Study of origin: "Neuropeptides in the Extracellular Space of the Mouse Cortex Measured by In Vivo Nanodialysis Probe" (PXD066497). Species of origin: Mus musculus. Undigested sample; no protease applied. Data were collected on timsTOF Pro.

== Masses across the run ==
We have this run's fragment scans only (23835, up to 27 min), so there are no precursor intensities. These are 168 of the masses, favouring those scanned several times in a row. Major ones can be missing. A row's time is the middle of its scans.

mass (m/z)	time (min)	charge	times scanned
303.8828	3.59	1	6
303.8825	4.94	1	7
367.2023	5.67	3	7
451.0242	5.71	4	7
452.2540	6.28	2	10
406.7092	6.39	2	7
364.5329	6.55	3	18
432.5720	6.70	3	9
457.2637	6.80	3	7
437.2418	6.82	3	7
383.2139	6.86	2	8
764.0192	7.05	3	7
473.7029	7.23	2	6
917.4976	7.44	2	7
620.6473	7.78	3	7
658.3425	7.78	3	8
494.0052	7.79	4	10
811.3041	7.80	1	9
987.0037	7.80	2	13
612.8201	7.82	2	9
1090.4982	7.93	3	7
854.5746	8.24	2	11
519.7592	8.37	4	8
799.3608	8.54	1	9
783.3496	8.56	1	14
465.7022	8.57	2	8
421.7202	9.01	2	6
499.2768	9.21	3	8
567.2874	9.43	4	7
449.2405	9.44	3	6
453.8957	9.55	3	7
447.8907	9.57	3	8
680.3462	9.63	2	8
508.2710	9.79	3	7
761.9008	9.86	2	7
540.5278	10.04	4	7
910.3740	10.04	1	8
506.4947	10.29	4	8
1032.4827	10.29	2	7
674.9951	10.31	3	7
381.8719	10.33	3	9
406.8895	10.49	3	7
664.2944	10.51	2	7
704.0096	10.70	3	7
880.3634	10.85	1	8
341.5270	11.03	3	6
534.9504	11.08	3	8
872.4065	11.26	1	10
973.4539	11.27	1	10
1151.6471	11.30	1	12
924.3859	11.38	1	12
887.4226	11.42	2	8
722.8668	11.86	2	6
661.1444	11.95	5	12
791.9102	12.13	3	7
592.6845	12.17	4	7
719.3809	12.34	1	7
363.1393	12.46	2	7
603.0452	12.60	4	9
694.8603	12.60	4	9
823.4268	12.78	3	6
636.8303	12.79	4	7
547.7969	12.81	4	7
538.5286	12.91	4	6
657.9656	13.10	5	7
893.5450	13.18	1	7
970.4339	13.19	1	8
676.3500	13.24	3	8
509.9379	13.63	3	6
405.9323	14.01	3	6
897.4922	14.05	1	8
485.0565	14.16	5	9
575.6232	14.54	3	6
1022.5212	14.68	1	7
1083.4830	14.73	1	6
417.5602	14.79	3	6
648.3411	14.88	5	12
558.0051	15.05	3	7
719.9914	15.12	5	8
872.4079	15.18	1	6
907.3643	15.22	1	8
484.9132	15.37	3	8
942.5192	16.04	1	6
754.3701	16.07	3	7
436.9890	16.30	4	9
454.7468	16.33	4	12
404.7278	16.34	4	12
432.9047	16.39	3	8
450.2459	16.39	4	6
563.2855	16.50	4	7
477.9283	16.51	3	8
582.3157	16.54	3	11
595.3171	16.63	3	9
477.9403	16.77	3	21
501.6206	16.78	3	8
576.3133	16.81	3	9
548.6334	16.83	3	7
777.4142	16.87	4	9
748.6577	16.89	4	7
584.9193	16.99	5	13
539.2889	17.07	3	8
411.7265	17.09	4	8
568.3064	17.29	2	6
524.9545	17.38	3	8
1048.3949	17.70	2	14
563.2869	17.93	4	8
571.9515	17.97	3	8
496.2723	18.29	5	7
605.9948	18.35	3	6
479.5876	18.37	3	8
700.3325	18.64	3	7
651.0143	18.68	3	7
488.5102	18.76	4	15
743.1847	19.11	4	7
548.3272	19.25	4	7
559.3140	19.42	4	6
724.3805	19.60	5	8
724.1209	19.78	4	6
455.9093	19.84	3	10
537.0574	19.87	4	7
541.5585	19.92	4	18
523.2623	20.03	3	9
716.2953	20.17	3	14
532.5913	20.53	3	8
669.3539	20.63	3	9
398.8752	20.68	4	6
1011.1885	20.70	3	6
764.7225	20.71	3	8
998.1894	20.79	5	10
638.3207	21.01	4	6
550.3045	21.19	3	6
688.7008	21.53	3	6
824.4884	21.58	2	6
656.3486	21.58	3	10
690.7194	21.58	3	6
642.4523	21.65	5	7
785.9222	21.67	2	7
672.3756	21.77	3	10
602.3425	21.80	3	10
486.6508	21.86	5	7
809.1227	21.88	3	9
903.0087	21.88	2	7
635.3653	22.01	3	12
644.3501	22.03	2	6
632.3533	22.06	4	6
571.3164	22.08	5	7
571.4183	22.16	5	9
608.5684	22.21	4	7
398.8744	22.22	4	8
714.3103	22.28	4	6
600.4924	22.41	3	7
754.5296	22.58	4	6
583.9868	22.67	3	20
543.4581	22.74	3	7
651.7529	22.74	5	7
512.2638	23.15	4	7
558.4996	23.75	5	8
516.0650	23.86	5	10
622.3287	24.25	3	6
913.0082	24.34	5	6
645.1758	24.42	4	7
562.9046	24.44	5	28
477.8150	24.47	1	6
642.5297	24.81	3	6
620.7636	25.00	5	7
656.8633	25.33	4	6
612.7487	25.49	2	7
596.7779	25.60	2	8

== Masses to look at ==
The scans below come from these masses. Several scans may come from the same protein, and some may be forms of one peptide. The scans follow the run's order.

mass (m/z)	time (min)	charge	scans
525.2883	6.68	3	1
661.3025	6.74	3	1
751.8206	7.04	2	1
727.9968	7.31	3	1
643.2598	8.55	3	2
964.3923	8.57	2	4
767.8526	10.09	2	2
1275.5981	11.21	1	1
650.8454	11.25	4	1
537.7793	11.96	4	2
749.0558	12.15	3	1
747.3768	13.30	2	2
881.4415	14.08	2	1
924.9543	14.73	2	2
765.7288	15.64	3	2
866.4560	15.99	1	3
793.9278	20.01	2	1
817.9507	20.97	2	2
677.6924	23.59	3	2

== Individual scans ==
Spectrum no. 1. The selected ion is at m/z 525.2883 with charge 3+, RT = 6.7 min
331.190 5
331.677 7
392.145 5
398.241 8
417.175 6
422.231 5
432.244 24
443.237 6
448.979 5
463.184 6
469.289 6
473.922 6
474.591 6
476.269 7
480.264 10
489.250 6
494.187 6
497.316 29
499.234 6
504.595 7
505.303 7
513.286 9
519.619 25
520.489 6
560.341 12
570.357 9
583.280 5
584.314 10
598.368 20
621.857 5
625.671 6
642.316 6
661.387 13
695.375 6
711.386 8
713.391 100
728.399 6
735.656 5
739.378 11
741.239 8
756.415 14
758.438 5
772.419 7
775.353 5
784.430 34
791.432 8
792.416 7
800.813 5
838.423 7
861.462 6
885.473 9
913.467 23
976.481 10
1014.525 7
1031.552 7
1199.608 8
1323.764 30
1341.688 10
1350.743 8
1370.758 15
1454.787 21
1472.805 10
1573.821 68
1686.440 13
Ranking:
1) IRQVTDAETKPKST (prob. 0.99)
Peak annotations: 432.244 = y(4) | 560.341 = y(5) | 661.387 = y(6) | 861.462 = y(8) | 976.481 = y(9) | 497.316 = b(4) | 598.368 = b(5) | 713.391 = b(6) | 784.430 = b(7) | 913.467 = b(8) | 1014.525 = b(9) | 1454.787 = b(13) | 772.419 = y(7)-H2O | 422.231 = y(8)-H2O++ | 695.375 = b(6)-H2O | 1350.743 = b(12)-NH3 | 885.473 = a(8) | 519.619 = prec-NH3+++

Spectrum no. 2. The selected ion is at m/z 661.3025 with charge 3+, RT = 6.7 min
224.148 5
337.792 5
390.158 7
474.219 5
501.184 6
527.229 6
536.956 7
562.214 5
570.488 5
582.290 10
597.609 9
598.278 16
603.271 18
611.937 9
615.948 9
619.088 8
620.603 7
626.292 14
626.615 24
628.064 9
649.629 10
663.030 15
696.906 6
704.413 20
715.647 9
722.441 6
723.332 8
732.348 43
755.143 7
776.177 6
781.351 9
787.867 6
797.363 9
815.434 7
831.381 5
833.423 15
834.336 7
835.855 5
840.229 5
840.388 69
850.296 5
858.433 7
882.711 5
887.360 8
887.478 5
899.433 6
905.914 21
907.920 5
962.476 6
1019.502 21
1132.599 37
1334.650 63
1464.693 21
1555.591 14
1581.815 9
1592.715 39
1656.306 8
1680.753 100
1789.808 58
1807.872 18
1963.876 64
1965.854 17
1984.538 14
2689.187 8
Ranking:
1) SSQSEESDLGEEGKKRES (prob. 0.90)
Peak annotations: 704.413 = y(6) | 962.476 = y(8) | 1019.502 = y(9) | 1132.599 = y(10) | 1334.650 = y(12) | 732.348 = y(13)++ | 1592.715 = y(14) | 840.388 = y(15)++ | 390.158 = b(4) | 850.296 = b(8) | 815.434 = y(7)-H2O | 723.332 = y(13)-H2O++ | 787.867 = y(14)-H2O++ | 831.381 = y(15)-H2O++ | 1789.808 = y(16)-H2O | 501.184 = b(5)-H2O

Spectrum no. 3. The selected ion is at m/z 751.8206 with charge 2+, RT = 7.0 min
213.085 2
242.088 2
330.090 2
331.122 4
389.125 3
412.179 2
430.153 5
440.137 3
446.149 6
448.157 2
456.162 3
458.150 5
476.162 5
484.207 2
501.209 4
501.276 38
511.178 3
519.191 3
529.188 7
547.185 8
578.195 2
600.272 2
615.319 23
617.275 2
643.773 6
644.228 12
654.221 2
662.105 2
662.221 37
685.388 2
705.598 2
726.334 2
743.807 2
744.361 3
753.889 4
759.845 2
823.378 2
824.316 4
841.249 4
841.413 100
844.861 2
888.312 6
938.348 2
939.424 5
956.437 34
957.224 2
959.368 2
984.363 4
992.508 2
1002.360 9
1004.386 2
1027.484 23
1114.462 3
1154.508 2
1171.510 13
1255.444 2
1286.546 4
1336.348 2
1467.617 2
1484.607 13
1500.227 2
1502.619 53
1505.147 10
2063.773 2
Ranking:
1) SEDGSADPENPGTAR (prob. 0.99)
Peak annotations: 501.276 = y(5) | 615.319 = y(6) | 744.361 = y(7) | 841.413 = y(8) | 956.437 = y(9) | 1027.484 = y(10) | 1286.546 = y(13) | 643.773 = y(13)++ | 389.125 = b(4) | 476.162 = b(5) | 662.221 = b(7) | 888.312 = b(9) | 1002.360 = b(10) | 939.424 = y(9)-NH3 | 1154.508 = y(12)-NH3 | 458.150 = b(5)-H2O | 529.188 = b(6)-H2O | 984.363 = b(10)-H2O | 1502.619 = prec | 213.085 = internal-DP | 331.122 = internal-DGSA

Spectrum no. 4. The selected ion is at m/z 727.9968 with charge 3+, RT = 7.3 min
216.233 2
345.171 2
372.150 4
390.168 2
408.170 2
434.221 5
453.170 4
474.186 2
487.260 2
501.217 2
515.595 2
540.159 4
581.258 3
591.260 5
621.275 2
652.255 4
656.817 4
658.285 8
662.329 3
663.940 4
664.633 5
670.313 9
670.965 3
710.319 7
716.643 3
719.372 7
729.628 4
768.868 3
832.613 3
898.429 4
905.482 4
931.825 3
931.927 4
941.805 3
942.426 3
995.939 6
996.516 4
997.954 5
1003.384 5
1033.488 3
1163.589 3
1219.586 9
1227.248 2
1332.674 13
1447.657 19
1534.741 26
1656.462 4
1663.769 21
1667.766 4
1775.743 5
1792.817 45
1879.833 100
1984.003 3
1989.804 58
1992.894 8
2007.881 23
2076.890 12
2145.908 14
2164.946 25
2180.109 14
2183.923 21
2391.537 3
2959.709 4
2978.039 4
Relative to scan 2, the neutral mass is about 200.08 Da heavier. The peaks in common include scan 2's b(4). Moved by the same mass: scan 2's y(9) to 1219.586 (y(11) here), y(10) to 1332.674 (y(12) here), y(12) to 1534.741 (y(14) here), y(14) to 1792.817 (y(16) here).
Ranking:
1) SSQSEESDLGEEGKKRESEA (prob. 0.90)
Peak annotations: 719.372 = y(6) | 1219.586 = y(11) | 1332.674 = y(12) | 1534.741 = y(14) | 1663.769 = y(15) | 1792.817 = y(16) | 1879.833 = y(17) | 2007.881 = y(18) | 390.168 = b(4) | 931.927 = y(17)-NH3++ | 995.939 = y(18)-NH3++ | 372.150 = b(4)-H2O | 1003.384 = b(10)-NH3 | 474.186 = internal-QSEE

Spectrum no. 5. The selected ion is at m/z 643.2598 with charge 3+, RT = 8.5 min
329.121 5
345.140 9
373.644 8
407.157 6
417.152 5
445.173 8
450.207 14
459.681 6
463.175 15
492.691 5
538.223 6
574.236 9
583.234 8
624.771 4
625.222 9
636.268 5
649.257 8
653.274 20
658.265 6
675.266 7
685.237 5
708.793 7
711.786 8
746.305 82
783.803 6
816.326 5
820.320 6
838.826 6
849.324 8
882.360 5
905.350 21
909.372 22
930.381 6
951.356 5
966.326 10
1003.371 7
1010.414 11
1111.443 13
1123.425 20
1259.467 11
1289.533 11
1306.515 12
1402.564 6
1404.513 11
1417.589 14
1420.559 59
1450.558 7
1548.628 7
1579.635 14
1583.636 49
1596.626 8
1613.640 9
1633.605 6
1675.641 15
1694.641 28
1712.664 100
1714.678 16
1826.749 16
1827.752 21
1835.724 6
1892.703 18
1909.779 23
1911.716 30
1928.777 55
Ranking:
1) TNEYDGHTTYPSHQYD (prob. 0.99)
Peak annotations: 649.257 = y(5) | 746.305 = y(6) | 909.372 = y(7) | 1010.414 = y(8) | 624.771 = y(10)++ | 653.274 = y(11)++ | 1420.559 = y(12) | 1583.636 = y(13) | 1712.664 = y(14) | 1826.749 = y(15) | 345.140 = b(3) | 459.681 = b(8)++ | 816.326 = b(14)++ | 407.157 = y(3)-H2O | 1402.564 = y(12)-H2O | 783.803 = y(13)-NH3++ | 1694.641 = y(14)-H2O | 905.350 = y(15)-NH3++ | 583.234 = b(10)-NH3++ | 675.266 = b(12)-NH3++ | 1613.640 = b(14)-H2O | 450.207 = internal-PSHQ | 1827.752 = y(15) iso1

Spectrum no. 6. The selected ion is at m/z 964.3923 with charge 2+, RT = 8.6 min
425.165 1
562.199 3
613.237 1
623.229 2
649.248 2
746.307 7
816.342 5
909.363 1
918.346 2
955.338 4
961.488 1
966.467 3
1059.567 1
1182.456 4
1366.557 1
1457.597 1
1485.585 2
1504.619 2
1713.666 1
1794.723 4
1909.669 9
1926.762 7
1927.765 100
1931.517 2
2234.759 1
The same neutral mass as scan 5, at another charge and at about the same time. Recurring here: scan 5's b(14)++, y(5), y(6) and y(7).
Ranking:
1) TNEYDGHTTYPSHQYD (prob. 0.99)
Peak annotations: 425.165 = y(3) | 649.248 = y(5) | 746.307 = y(6) | 909.363 = y(7) | 623.229 = b(5) | 918.346 = b(8) | 1182.456 = b(10) | 1366.557 = b(12) | 816.342 = b(14)++ | 1794.723 = b(15) | 1485.585 = b(13)-H2O | 1927.765 = prec

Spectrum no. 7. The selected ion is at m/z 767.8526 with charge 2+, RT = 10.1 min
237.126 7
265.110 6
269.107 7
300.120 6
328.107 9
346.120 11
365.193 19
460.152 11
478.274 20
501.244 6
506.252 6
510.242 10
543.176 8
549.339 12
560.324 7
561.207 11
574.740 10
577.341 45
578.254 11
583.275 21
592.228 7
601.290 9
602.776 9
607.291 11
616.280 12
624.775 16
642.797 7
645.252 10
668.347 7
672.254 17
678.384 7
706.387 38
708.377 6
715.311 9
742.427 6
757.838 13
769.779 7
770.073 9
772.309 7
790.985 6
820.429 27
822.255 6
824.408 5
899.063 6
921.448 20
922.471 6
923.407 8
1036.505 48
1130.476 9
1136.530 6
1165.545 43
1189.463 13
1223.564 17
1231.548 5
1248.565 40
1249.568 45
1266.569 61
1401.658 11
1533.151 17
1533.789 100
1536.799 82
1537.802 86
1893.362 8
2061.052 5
Ranking:
1) VHQLVENTDETYS (prob. 0.99)
Peak annotations: 365.193 = b(3) | 478.274 = b(4) | 577.341 = b(5) | 706.387 = b(6) | 820.429 = b(7) | 1036.505 = b(9) | 1165.545 = b(10) | 583.275 = b(10)++ | 560.324 = b(5)-NH3 | 510.242 = b(9)-NH3++ | 1249.568 = b(11)-NH3

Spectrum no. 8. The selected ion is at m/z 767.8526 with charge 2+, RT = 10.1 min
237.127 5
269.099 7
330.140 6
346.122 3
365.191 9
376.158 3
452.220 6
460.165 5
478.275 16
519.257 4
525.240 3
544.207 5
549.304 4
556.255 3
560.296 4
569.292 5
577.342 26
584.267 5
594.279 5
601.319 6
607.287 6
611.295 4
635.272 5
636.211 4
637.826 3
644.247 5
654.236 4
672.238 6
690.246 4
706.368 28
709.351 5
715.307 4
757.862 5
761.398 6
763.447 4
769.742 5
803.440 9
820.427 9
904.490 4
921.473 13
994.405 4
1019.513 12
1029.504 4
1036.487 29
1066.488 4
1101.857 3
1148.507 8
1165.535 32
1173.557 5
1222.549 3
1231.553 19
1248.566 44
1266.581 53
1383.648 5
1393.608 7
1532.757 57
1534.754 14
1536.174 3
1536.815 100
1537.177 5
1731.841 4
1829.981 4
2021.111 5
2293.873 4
Same precursor as scan 7 and at about the same time. Recurring here: scan 7's b(3), b(4), b(5), b(7) and b(10).
Ranking:
1) VHQLVENTDETYS (prob. 0.99)
Peak annotations: 365.191 = b(3) | 478.275 = b(4) | 577.342 = b(5) | 820.427 = b(7) | 921.473 = b(8) | 1165.535 = b(10) | 1266.581 = b(11) | 1148.507 = b(10)-NH3 | 1248.566 = b(11)-H2O | 346.122 = internal-TDE | 460.165 = internal-ENTD

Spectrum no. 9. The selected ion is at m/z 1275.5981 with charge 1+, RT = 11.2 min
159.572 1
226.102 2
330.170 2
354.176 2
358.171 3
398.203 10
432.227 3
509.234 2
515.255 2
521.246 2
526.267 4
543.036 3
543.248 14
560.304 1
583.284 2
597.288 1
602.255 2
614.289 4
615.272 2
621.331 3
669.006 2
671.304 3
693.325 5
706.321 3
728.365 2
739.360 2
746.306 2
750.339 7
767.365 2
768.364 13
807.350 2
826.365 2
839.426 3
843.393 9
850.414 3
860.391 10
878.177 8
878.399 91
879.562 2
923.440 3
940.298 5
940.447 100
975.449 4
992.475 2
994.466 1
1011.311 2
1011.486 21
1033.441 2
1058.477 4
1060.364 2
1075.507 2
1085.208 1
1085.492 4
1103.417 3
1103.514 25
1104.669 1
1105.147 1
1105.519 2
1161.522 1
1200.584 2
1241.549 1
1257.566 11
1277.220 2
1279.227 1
Ranking:
1) YTAPPYGQPQPG (prob. 0.99)
Peak annotations: 398.203 = y(4) | 526.267 = y(5) | 583.284 = y(6) | 843.393 = y(8) | 940.447 = y(9) | 1011.486 = y(10) | 693.325 = b(6) | 750.339 = b(7) | 878.399 = b(8) | 975.449 = b(9) | 1103.514 = b(10) | 1200.584 = b(11) | 826.365 = y(8)-NH3 | 923.440 = y(9)-NH3 | 994.466 = y(10)-NH3 | 860.391 = b(8)-H2O | 1085.492 = b(10)-H2O | 1257.566 = prec-H2O | 354.176 = internal-QPQ

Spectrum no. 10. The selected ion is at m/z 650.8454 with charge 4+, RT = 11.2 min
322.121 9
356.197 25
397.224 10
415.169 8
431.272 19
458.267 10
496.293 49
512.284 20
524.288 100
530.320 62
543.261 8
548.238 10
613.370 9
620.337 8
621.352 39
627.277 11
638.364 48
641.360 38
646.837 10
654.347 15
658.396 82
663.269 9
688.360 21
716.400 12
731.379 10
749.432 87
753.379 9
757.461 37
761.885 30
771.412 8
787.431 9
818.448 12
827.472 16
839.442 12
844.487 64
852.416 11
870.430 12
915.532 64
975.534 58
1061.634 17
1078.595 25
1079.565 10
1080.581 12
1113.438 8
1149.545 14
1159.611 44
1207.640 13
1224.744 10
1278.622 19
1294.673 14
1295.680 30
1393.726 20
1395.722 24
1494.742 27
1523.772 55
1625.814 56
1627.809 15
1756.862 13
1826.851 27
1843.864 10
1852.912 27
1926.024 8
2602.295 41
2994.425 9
Ranking:
1) RAQPAPKPEPSFSEYASVQVQRK (prob. 0.99)
Peak annotations: 431.272 = y(3) | 658.396 = y(5) | 757.461 = y(6) | 844.487 = y(7) | 915.532 = y(8) | 458.267 = y(8)++ | 1078.595 = y(9) | 1207.640 = y(10) | 1294.673 = y(11) | 1625.814 = y(14) | 356.197 = b(3) | 524.288 = b(5) | 621.352 = b(6) | 749.432 = b(7) | 975.534 = b(9) | 1159.611 = b(11) | 1393.726 = b(13) | 761.885 = b(14)++ | 1756.862 = b(16) | 1843.864 = b(17) | 641.360 = y(5)-NH3 | 827.472 = y(7)-NH3 | 688.360 = b(13)-H2O++ | 753.379 = b(14)-NH3++ | 870.430 = b(16)-NH3++ | 1826.851 = b(17)-NH3 | 496.293 = a(5) | 620.337 = internal-PAPKPE

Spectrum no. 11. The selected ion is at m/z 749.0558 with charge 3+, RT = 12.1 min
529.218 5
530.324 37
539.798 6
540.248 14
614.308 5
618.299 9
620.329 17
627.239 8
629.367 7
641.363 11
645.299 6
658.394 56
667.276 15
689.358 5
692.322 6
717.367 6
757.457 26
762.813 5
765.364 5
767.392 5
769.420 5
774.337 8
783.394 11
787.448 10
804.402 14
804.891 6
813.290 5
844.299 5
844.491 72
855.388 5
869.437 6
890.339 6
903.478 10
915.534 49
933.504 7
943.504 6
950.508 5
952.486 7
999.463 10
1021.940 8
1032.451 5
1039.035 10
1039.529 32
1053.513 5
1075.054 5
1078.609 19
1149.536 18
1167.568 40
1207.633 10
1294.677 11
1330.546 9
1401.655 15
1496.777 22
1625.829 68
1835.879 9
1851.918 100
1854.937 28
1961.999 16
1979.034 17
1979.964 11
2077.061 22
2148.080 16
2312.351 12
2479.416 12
Compared with scan 10, the neutral mass is about 355.21 Da lighter. Shared peaks include scan 10's y(5), y(6), y(7), y(8), y(9), y(10), y(11) and y(14). Moved by the same mass: that scan's b(9) to 620.329 (b(6) here), b(16) to 1401.655 (b(13) here).
Ranking:
1) PAPKPEPSFSEYASVQVQRK (prob. 0.99)
Peak annotations: 658.394 = y(5) | 757.457 = y(6) | 844.491 = y(7) | 915.534 = y(8) | 1078.609 = y(9) | 539.798 = y(9)++ | 1207.633 = y(10) | 1294.677 = y(11) | 1625.829 = y(14) | 1851.918 = y(16) | 2077.061 = y(18) | 1039.035 = y(18)++ | 2148.080 = y(19) | 620.329 = b(6) | 1167.568 = b(11) | 1401.655 = b(13) | 641.363 = y(5)-NH3 | 804.402 = y(14)-H2O++ | 804.891 = y(14)-NH3++ | 869.437 = y(15)-NH3++ | 1961.999 = y(17)-H2O | 1149.536 = b(11)-H2O | 692.322 = b(13)-H2O++

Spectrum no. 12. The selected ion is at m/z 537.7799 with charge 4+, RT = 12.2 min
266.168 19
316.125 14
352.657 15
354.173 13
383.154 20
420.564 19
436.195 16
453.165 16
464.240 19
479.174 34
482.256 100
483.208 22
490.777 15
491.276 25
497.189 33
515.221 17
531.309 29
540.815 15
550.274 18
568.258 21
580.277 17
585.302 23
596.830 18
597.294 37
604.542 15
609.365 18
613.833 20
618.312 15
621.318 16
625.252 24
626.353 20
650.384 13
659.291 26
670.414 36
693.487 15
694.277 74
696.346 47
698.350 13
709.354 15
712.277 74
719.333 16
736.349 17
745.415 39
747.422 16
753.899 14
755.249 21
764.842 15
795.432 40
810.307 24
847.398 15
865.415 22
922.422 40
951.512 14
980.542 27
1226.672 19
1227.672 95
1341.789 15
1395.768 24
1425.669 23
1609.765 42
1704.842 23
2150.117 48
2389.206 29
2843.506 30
Ranking:
1) EEHTQSPIFVGKVVDPTHK (prob. 0.90)
Peak annotations: 597.294 = y(5) | 795.432 = y(7) | 980.542 = y(9) | 490.777 = y(9)++ | 1226.672 = y(11) | 613.833 = y(11)++ | 497.189 = b(4) | 625.252 = b(5) | 712.277 = b(6) | 922.422 = b(8) | 580.277 = y(5)-NH3 | 482.256 = y(9)-NH3++ | 531.309 = y(10)-H2O++ | 753.899 = y(14)-NH3++ | 694.277 = b(6)-H2O

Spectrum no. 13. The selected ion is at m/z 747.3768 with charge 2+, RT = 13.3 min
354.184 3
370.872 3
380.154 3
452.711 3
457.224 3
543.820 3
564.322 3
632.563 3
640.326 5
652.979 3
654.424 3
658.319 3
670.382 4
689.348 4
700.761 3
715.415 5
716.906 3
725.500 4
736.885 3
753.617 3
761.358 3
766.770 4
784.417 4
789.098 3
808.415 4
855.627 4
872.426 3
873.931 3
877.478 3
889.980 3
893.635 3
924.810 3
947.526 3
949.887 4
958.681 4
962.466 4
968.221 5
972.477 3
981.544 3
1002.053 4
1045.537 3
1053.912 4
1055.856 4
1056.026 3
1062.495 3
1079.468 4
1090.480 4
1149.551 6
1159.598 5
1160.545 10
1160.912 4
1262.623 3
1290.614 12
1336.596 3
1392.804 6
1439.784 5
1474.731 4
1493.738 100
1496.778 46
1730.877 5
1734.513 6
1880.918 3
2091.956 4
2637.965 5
Ranking:
1) VDEIMRAGMSSLKG (prob. 0.65)
2) something unlisted (prob. 0.35)
Peak annotations: 640.326 = y(12)++ | 457.224 = b(4) | 872.426 = b(8) | 1290.614 = b(12) | 1262.623 = y(12)-NH3 | 1493.738 = prec

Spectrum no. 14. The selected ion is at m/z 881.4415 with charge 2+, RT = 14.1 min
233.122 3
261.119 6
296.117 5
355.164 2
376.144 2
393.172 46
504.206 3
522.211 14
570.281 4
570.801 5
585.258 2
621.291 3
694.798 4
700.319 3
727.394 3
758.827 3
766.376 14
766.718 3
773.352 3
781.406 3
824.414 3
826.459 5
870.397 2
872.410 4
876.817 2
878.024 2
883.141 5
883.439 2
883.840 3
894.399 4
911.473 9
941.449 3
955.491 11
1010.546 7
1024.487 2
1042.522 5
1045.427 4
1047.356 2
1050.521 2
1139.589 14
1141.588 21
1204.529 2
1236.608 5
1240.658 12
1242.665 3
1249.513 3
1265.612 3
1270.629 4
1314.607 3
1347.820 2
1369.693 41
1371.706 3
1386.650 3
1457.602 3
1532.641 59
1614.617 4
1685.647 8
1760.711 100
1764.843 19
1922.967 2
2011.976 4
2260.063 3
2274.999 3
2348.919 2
Ranking:
1) VMPSPKVSDTVVEPYN (prob. 0.90)
Peak annotations: 393.172 = y(3) | 522.211 = y(4) | 621.291 = y(5) | 766.376 = y(14)++ | 826.459 = b(8) | 1042.522 = b(10) | 1141.588 = b(11) | 1240.658 = b(12) | 1369.693 = b(13) | 376.144 = y(3)-NH3 | 504.206 = y(4)-H2O

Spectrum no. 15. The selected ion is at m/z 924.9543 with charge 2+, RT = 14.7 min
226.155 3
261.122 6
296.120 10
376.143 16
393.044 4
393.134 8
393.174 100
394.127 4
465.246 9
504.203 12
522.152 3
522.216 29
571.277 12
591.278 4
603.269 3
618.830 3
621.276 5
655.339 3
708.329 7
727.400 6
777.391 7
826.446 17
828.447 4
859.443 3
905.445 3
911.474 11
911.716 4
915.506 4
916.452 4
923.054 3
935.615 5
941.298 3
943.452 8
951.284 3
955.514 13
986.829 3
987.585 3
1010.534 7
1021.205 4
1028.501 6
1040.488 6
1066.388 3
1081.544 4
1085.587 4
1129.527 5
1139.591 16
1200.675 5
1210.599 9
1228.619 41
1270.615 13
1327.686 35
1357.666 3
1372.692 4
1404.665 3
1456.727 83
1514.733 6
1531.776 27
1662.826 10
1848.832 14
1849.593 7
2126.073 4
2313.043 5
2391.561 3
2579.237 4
Relative to scan 14, this peptide measures about 87.03 Da heavier. Shared peaks include scan 14's y(3), y(4) and y(5). Moved by the same mass: that scan's b(11) to 1228.619 (b(12) here), b(12) to 1327.686 (b(13) here), b(13) to 1456.727 (b(14) here).
Ranking:
1) SVMPSPKVSDTVVEPYN (prob. 0.99)
Peak annotations: 296.120 = y(2) | 393.174 = y(3) | 522.216 = y(4) | 621.276 = y(5) | 826.446 = b(8) | 1028.501 = b(10) | 1228.619 = b(12) | 1327.686 = b(13) | 1456.727 = b(14) | 777.391 = b(15)++ | 376.143 = y(3)-NH3 | 504.203 = y(4)-H2O | 603.269 = y(5)-H2O | 1514.733 = y(14)-NH3 | 1210.599 = b(12)-H2O | 655.339 = b(13)-H2O++ | 226.155 = internal-PK | 261.122 = internal-PY

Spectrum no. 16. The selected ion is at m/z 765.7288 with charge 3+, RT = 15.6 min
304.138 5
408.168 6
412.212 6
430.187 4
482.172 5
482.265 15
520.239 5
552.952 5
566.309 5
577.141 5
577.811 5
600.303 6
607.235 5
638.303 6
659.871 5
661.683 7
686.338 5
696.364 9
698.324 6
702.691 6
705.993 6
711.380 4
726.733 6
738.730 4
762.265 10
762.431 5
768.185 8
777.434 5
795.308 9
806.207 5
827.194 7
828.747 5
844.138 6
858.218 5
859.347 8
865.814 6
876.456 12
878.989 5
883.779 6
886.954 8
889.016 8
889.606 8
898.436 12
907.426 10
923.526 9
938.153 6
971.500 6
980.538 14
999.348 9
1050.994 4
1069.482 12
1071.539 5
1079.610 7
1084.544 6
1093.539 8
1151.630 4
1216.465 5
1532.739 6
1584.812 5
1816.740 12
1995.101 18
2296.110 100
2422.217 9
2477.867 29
Against scan 12, this peptide measures about 147.07 Da heavier. Shared peaks include scan 12's y(9). Shifted by that mass: scan 12's b(6) to 859.347 (b(7) here), b(8) to 1069.482 (b(9) here).
Ranking:
1) FEEHTQSPIFVGKVVDPTHK (prob. 0.90)
Peak annotations: 482.265 = y(4) | 696.364 = y(6) | 923.526 = y(8) | 980.538 = y(9) | 1079.610 = y(10) | 762.431 = y(14)++ | 859.347 = b(7) | 430.187 = b(7)++ | 1069.482 = b(9) | 777.434 = y(7)-H2O | 898.436 = b(16)-H2O++

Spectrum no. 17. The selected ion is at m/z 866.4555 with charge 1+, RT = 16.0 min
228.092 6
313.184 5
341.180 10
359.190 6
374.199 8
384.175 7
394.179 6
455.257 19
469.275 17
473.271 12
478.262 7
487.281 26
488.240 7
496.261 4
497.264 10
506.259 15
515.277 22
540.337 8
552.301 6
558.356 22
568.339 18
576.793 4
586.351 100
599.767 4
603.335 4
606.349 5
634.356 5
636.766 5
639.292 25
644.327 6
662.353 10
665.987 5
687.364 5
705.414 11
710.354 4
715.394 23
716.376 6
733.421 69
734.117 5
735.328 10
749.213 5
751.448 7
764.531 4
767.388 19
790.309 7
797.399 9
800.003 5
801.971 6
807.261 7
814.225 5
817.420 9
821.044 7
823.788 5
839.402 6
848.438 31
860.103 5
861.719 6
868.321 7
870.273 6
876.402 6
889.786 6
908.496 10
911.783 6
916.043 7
Ranking:
1) VKSGTIFD (prob. 0.95)
Peak annotations: 639.292 = y(6) | 767.388 = y(7) | 473.271 = b(5) | 586.351 = b(6) | 733.421 = b(7) | 455.257 = b(5)-H2O | 568.339 = b(6)-H2O | 558.356 = a(6) | 848.438 = prec-H2O | 359.190 = internal-SGTI | 374.199 = internal-KSGT

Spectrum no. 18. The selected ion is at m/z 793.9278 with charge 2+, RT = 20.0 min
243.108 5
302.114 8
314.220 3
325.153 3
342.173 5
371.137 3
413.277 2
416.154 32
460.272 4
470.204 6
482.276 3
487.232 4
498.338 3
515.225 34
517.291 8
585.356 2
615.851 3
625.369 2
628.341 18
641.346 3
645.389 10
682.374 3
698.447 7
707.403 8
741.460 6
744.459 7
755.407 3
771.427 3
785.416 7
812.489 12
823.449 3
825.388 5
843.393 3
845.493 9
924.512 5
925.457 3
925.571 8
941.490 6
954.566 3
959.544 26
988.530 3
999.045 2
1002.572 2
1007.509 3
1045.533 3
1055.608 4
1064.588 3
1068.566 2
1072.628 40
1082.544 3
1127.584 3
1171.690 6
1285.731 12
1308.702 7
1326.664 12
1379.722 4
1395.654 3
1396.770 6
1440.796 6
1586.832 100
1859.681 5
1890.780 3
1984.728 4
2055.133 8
Ranking:
1) [Acetyl]-MQNVINTVKGKALE (prob. 0.99)
Peak annotations: 460.272 = y(4) | 517.291 = y(5) | 645.389 = y(6) | 744.459 = y(7) | 845.493 = y(8) | 959.544 = y(9) | 1072.628 = y(10) | 1171.690 = y(11) | 1285.731 = y(12) | 707.403 = y(13)++ | 302.114 = b(2) | 416.154 = b(3) | 515.225 = b(4) | 843.393 = b(7) | 1127.584 = b(10) | 628.341 = b(11)++ | 1055.608 = y(10)-NH3 | 1396.770 = y(13)-NH3 | 825.388 = b(7)-H2O | 1308.702 = b(12)-H2O | 487.232 = a(4) | 785.416 = prec-NH3++ | 243.108 = internal-QN | 342.173 = internal-QNV

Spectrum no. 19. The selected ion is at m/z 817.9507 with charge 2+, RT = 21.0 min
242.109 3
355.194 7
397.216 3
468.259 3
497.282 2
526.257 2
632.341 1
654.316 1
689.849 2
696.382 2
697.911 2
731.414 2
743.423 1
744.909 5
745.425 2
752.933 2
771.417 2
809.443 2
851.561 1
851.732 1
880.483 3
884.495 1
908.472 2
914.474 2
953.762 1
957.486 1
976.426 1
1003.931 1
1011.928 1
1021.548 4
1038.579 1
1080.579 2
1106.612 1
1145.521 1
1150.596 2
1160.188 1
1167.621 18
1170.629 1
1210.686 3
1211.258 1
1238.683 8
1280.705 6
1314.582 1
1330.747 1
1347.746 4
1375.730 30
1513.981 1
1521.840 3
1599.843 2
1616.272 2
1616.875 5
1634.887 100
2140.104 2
Ranking:
1) [Acetyl]-AQILPIRFQEHLQ (prob. 0.99)
Peak annotations: 397.216 = y(3) | 526.257 = y(4) | 654.316 = y(5) | 957.486 = y(7) | 1167.621 = y(9) | 1280.705 = y(10) | 1521.840 = y(12) | 242.109 = b(2) | 355.194 = b(3) | 1238.683 = b(10) | 1375.730 = b(11) | 744.909 = b(12)++ | 1150.596 = y(9)-NH3 | 632.341 = y(10)-NH3++ | 1210.686 = a(10) | 1347.746 = a(11) | 809.443 = prec-NH3++ | 1634.887 = prec

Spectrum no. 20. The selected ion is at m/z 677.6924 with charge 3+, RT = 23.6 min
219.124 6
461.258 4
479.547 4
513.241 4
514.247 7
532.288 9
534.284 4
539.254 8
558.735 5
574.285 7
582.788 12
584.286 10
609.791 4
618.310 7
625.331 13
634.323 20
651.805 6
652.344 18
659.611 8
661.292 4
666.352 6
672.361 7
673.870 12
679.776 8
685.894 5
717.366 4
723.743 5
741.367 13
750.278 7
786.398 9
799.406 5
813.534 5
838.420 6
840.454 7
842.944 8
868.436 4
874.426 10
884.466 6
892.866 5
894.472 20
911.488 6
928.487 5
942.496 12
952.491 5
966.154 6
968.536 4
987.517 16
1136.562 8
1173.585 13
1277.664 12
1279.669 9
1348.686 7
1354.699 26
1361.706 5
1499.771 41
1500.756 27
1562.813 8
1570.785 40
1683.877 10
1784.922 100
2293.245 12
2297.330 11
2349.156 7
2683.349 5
Ranking:
1) FVTLAPTQWLDGKHTIFG (prob. 0.90)
Peak annotations: 574.285 = y(5) | 874.426 = y(8) | 987.517 = y(9) | 1173.585 = y(10) | 1499.771 = y(13) | 1570.785 = y(14) | 1683.877 = y(15) | 1784.922 = y(16) | 942.496 = y(17)++ | 741.367 = y(13)-H2O++ | 884.466 = y(16)-NH3++ | 840.454 = b(8)-H2O | 513.241 = internal-PTQW

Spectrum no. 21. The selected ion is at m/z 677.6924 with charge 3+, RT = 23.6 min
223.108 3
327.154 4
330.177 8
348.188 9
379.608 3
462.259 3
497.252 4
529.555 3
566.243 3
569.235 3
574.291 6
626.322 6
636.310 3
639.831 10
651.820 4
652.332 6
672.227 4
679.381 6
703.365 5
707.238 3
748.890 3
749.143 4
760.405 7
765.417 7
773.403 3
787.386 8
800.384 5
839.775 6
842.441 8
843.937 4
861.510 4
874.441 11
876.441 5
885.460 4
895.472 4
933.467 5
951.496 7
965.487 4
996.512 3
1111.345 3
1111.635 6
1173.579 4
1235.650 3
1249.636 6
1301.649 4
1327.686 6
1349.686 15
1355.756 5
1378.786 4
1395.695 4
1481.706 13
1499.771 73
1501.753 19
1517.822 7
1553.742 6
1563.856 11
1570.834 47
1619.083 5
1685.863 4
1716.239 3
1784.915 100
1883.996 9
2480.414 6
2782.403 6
The same precursor as scan 20 and at about the same time. Shared peaks include scan 20's y(5), y(8), y(10), y(13) and y(16).
Ranking:
1) FVTLAPTQWLDGKHTIFG (prob. 0.90)
Peak annotations: 223.108 = y(2) | 574.291 = y(5) | 874.441 = y(8) | 1173.579 = y(10) | 1301.649 = y(11) | 1499.771 = y(13) | 842.441 = y(15)++ | 1784.915 = y(16) | 1883.996 = y(17) | 348.188 = b(3) | 1553.742 = y(14)-NH3 | 330.177 = b(3)-H2O | 626.322 = internal-PTQWL

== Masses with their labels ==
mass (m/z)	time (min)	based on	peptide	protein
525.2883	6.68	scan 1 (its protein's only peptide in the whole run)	IRQVTDAETKPKST	Bub3 (rests on one peptide)
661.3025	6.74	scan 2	SSQSEESDLGEEGKKRES	Appl1
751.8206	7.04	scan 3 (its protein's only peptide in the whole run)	SEDGSADPENPGTAR	Gad2 (rests on one peptide)
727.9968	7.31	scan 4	SSQSEESDLGEEGKKRESEA	Appl1
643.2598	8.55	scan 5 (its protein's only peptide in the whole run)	TNEYDGHTTYPSHQYD	Blvrb (rests on one peptide)
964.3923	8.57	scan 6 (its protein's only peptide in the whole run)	TNEYDGHTTYPSHQYD	Blvrb (rests on one peptide)
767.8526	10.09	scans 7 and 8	VHQLVENTDETYS	Tubb2a
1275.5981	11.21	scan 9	YTAPPYGQPQPG	Cltc
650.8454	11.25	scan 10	RAQPAPKPEPSFSEYASVQVQRK	Sirpa
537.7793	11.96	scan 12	EEHTQSPIFVGKVVDPTHK	Serpina1b (or a close relative)
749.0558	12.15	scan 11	PAPKPEPSFSEYASVQVQRK	Sirpa
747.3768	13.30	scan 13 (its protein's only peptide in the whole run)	VDEIMRAGMSSLKG (uncertain)	Cct6a, if the peptide is right (rests on one peptide)
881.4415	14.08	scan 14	VMPSPKVSDTVVEPYN	Tubb2a (or a close relative)
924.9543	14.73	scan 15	SVMPSPKVSDTVVEPYN	Tubb2a (or a close relative)
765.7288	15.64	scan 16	FEEHTQSPIFVGKVVDPTHK	Serpina1b (or a close relative)
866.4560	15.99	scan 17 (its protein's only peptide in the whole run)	VKSGTIFD	Calr (rests on one peptide)
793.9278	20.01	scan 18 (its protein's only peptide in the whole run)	[Acetyl]-MQNVINTVKGKALE	Atg3 (rests on one peptide)
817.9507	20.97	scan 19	[Acetyl]-AQILPIRFQEHLQ	Cltc
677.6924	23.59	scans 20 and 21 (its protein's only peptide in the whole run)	FVTLAPTQWLDGKHTIFG	Ppil1 (rests on one peptide)

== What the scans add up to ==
- Scans 2 and 4: 2 peptides of DCC-interacting protein 13-alpha (Appl1, Q8K3H0). These scans cover residues 688-707 of its 707 residues.
- Scans 7, 8, 14 and 15: 3 peptides of Tubulin beta-2A chain (Tubb2a, Q7TMM9). These scans cover residues 168-184 and 189-201 of its 445 residues. 2 of the peptides could also come from a close relative.
- Scans 9 and 19: 2 peptides of Clathrin heavy chain 1 (Cltc, Q68FD5). These scans cover residues 2-14 and 1659-1670 of its 1675 residues.
- Scans 10 and 11: 2 peptides of Tyrosine-protein phosphatase non-receptor type substrate 1 (Sirpa, P97797). These scans cover residues 491-513 of its 513 residues.
- Scans 12 and 16: 2 peptides of Alpha-1-antitrypsin 1-2 (Serpina1b, P22599). These scans cover residues 394-413 of its 413 residues. Each could also come from a close relative.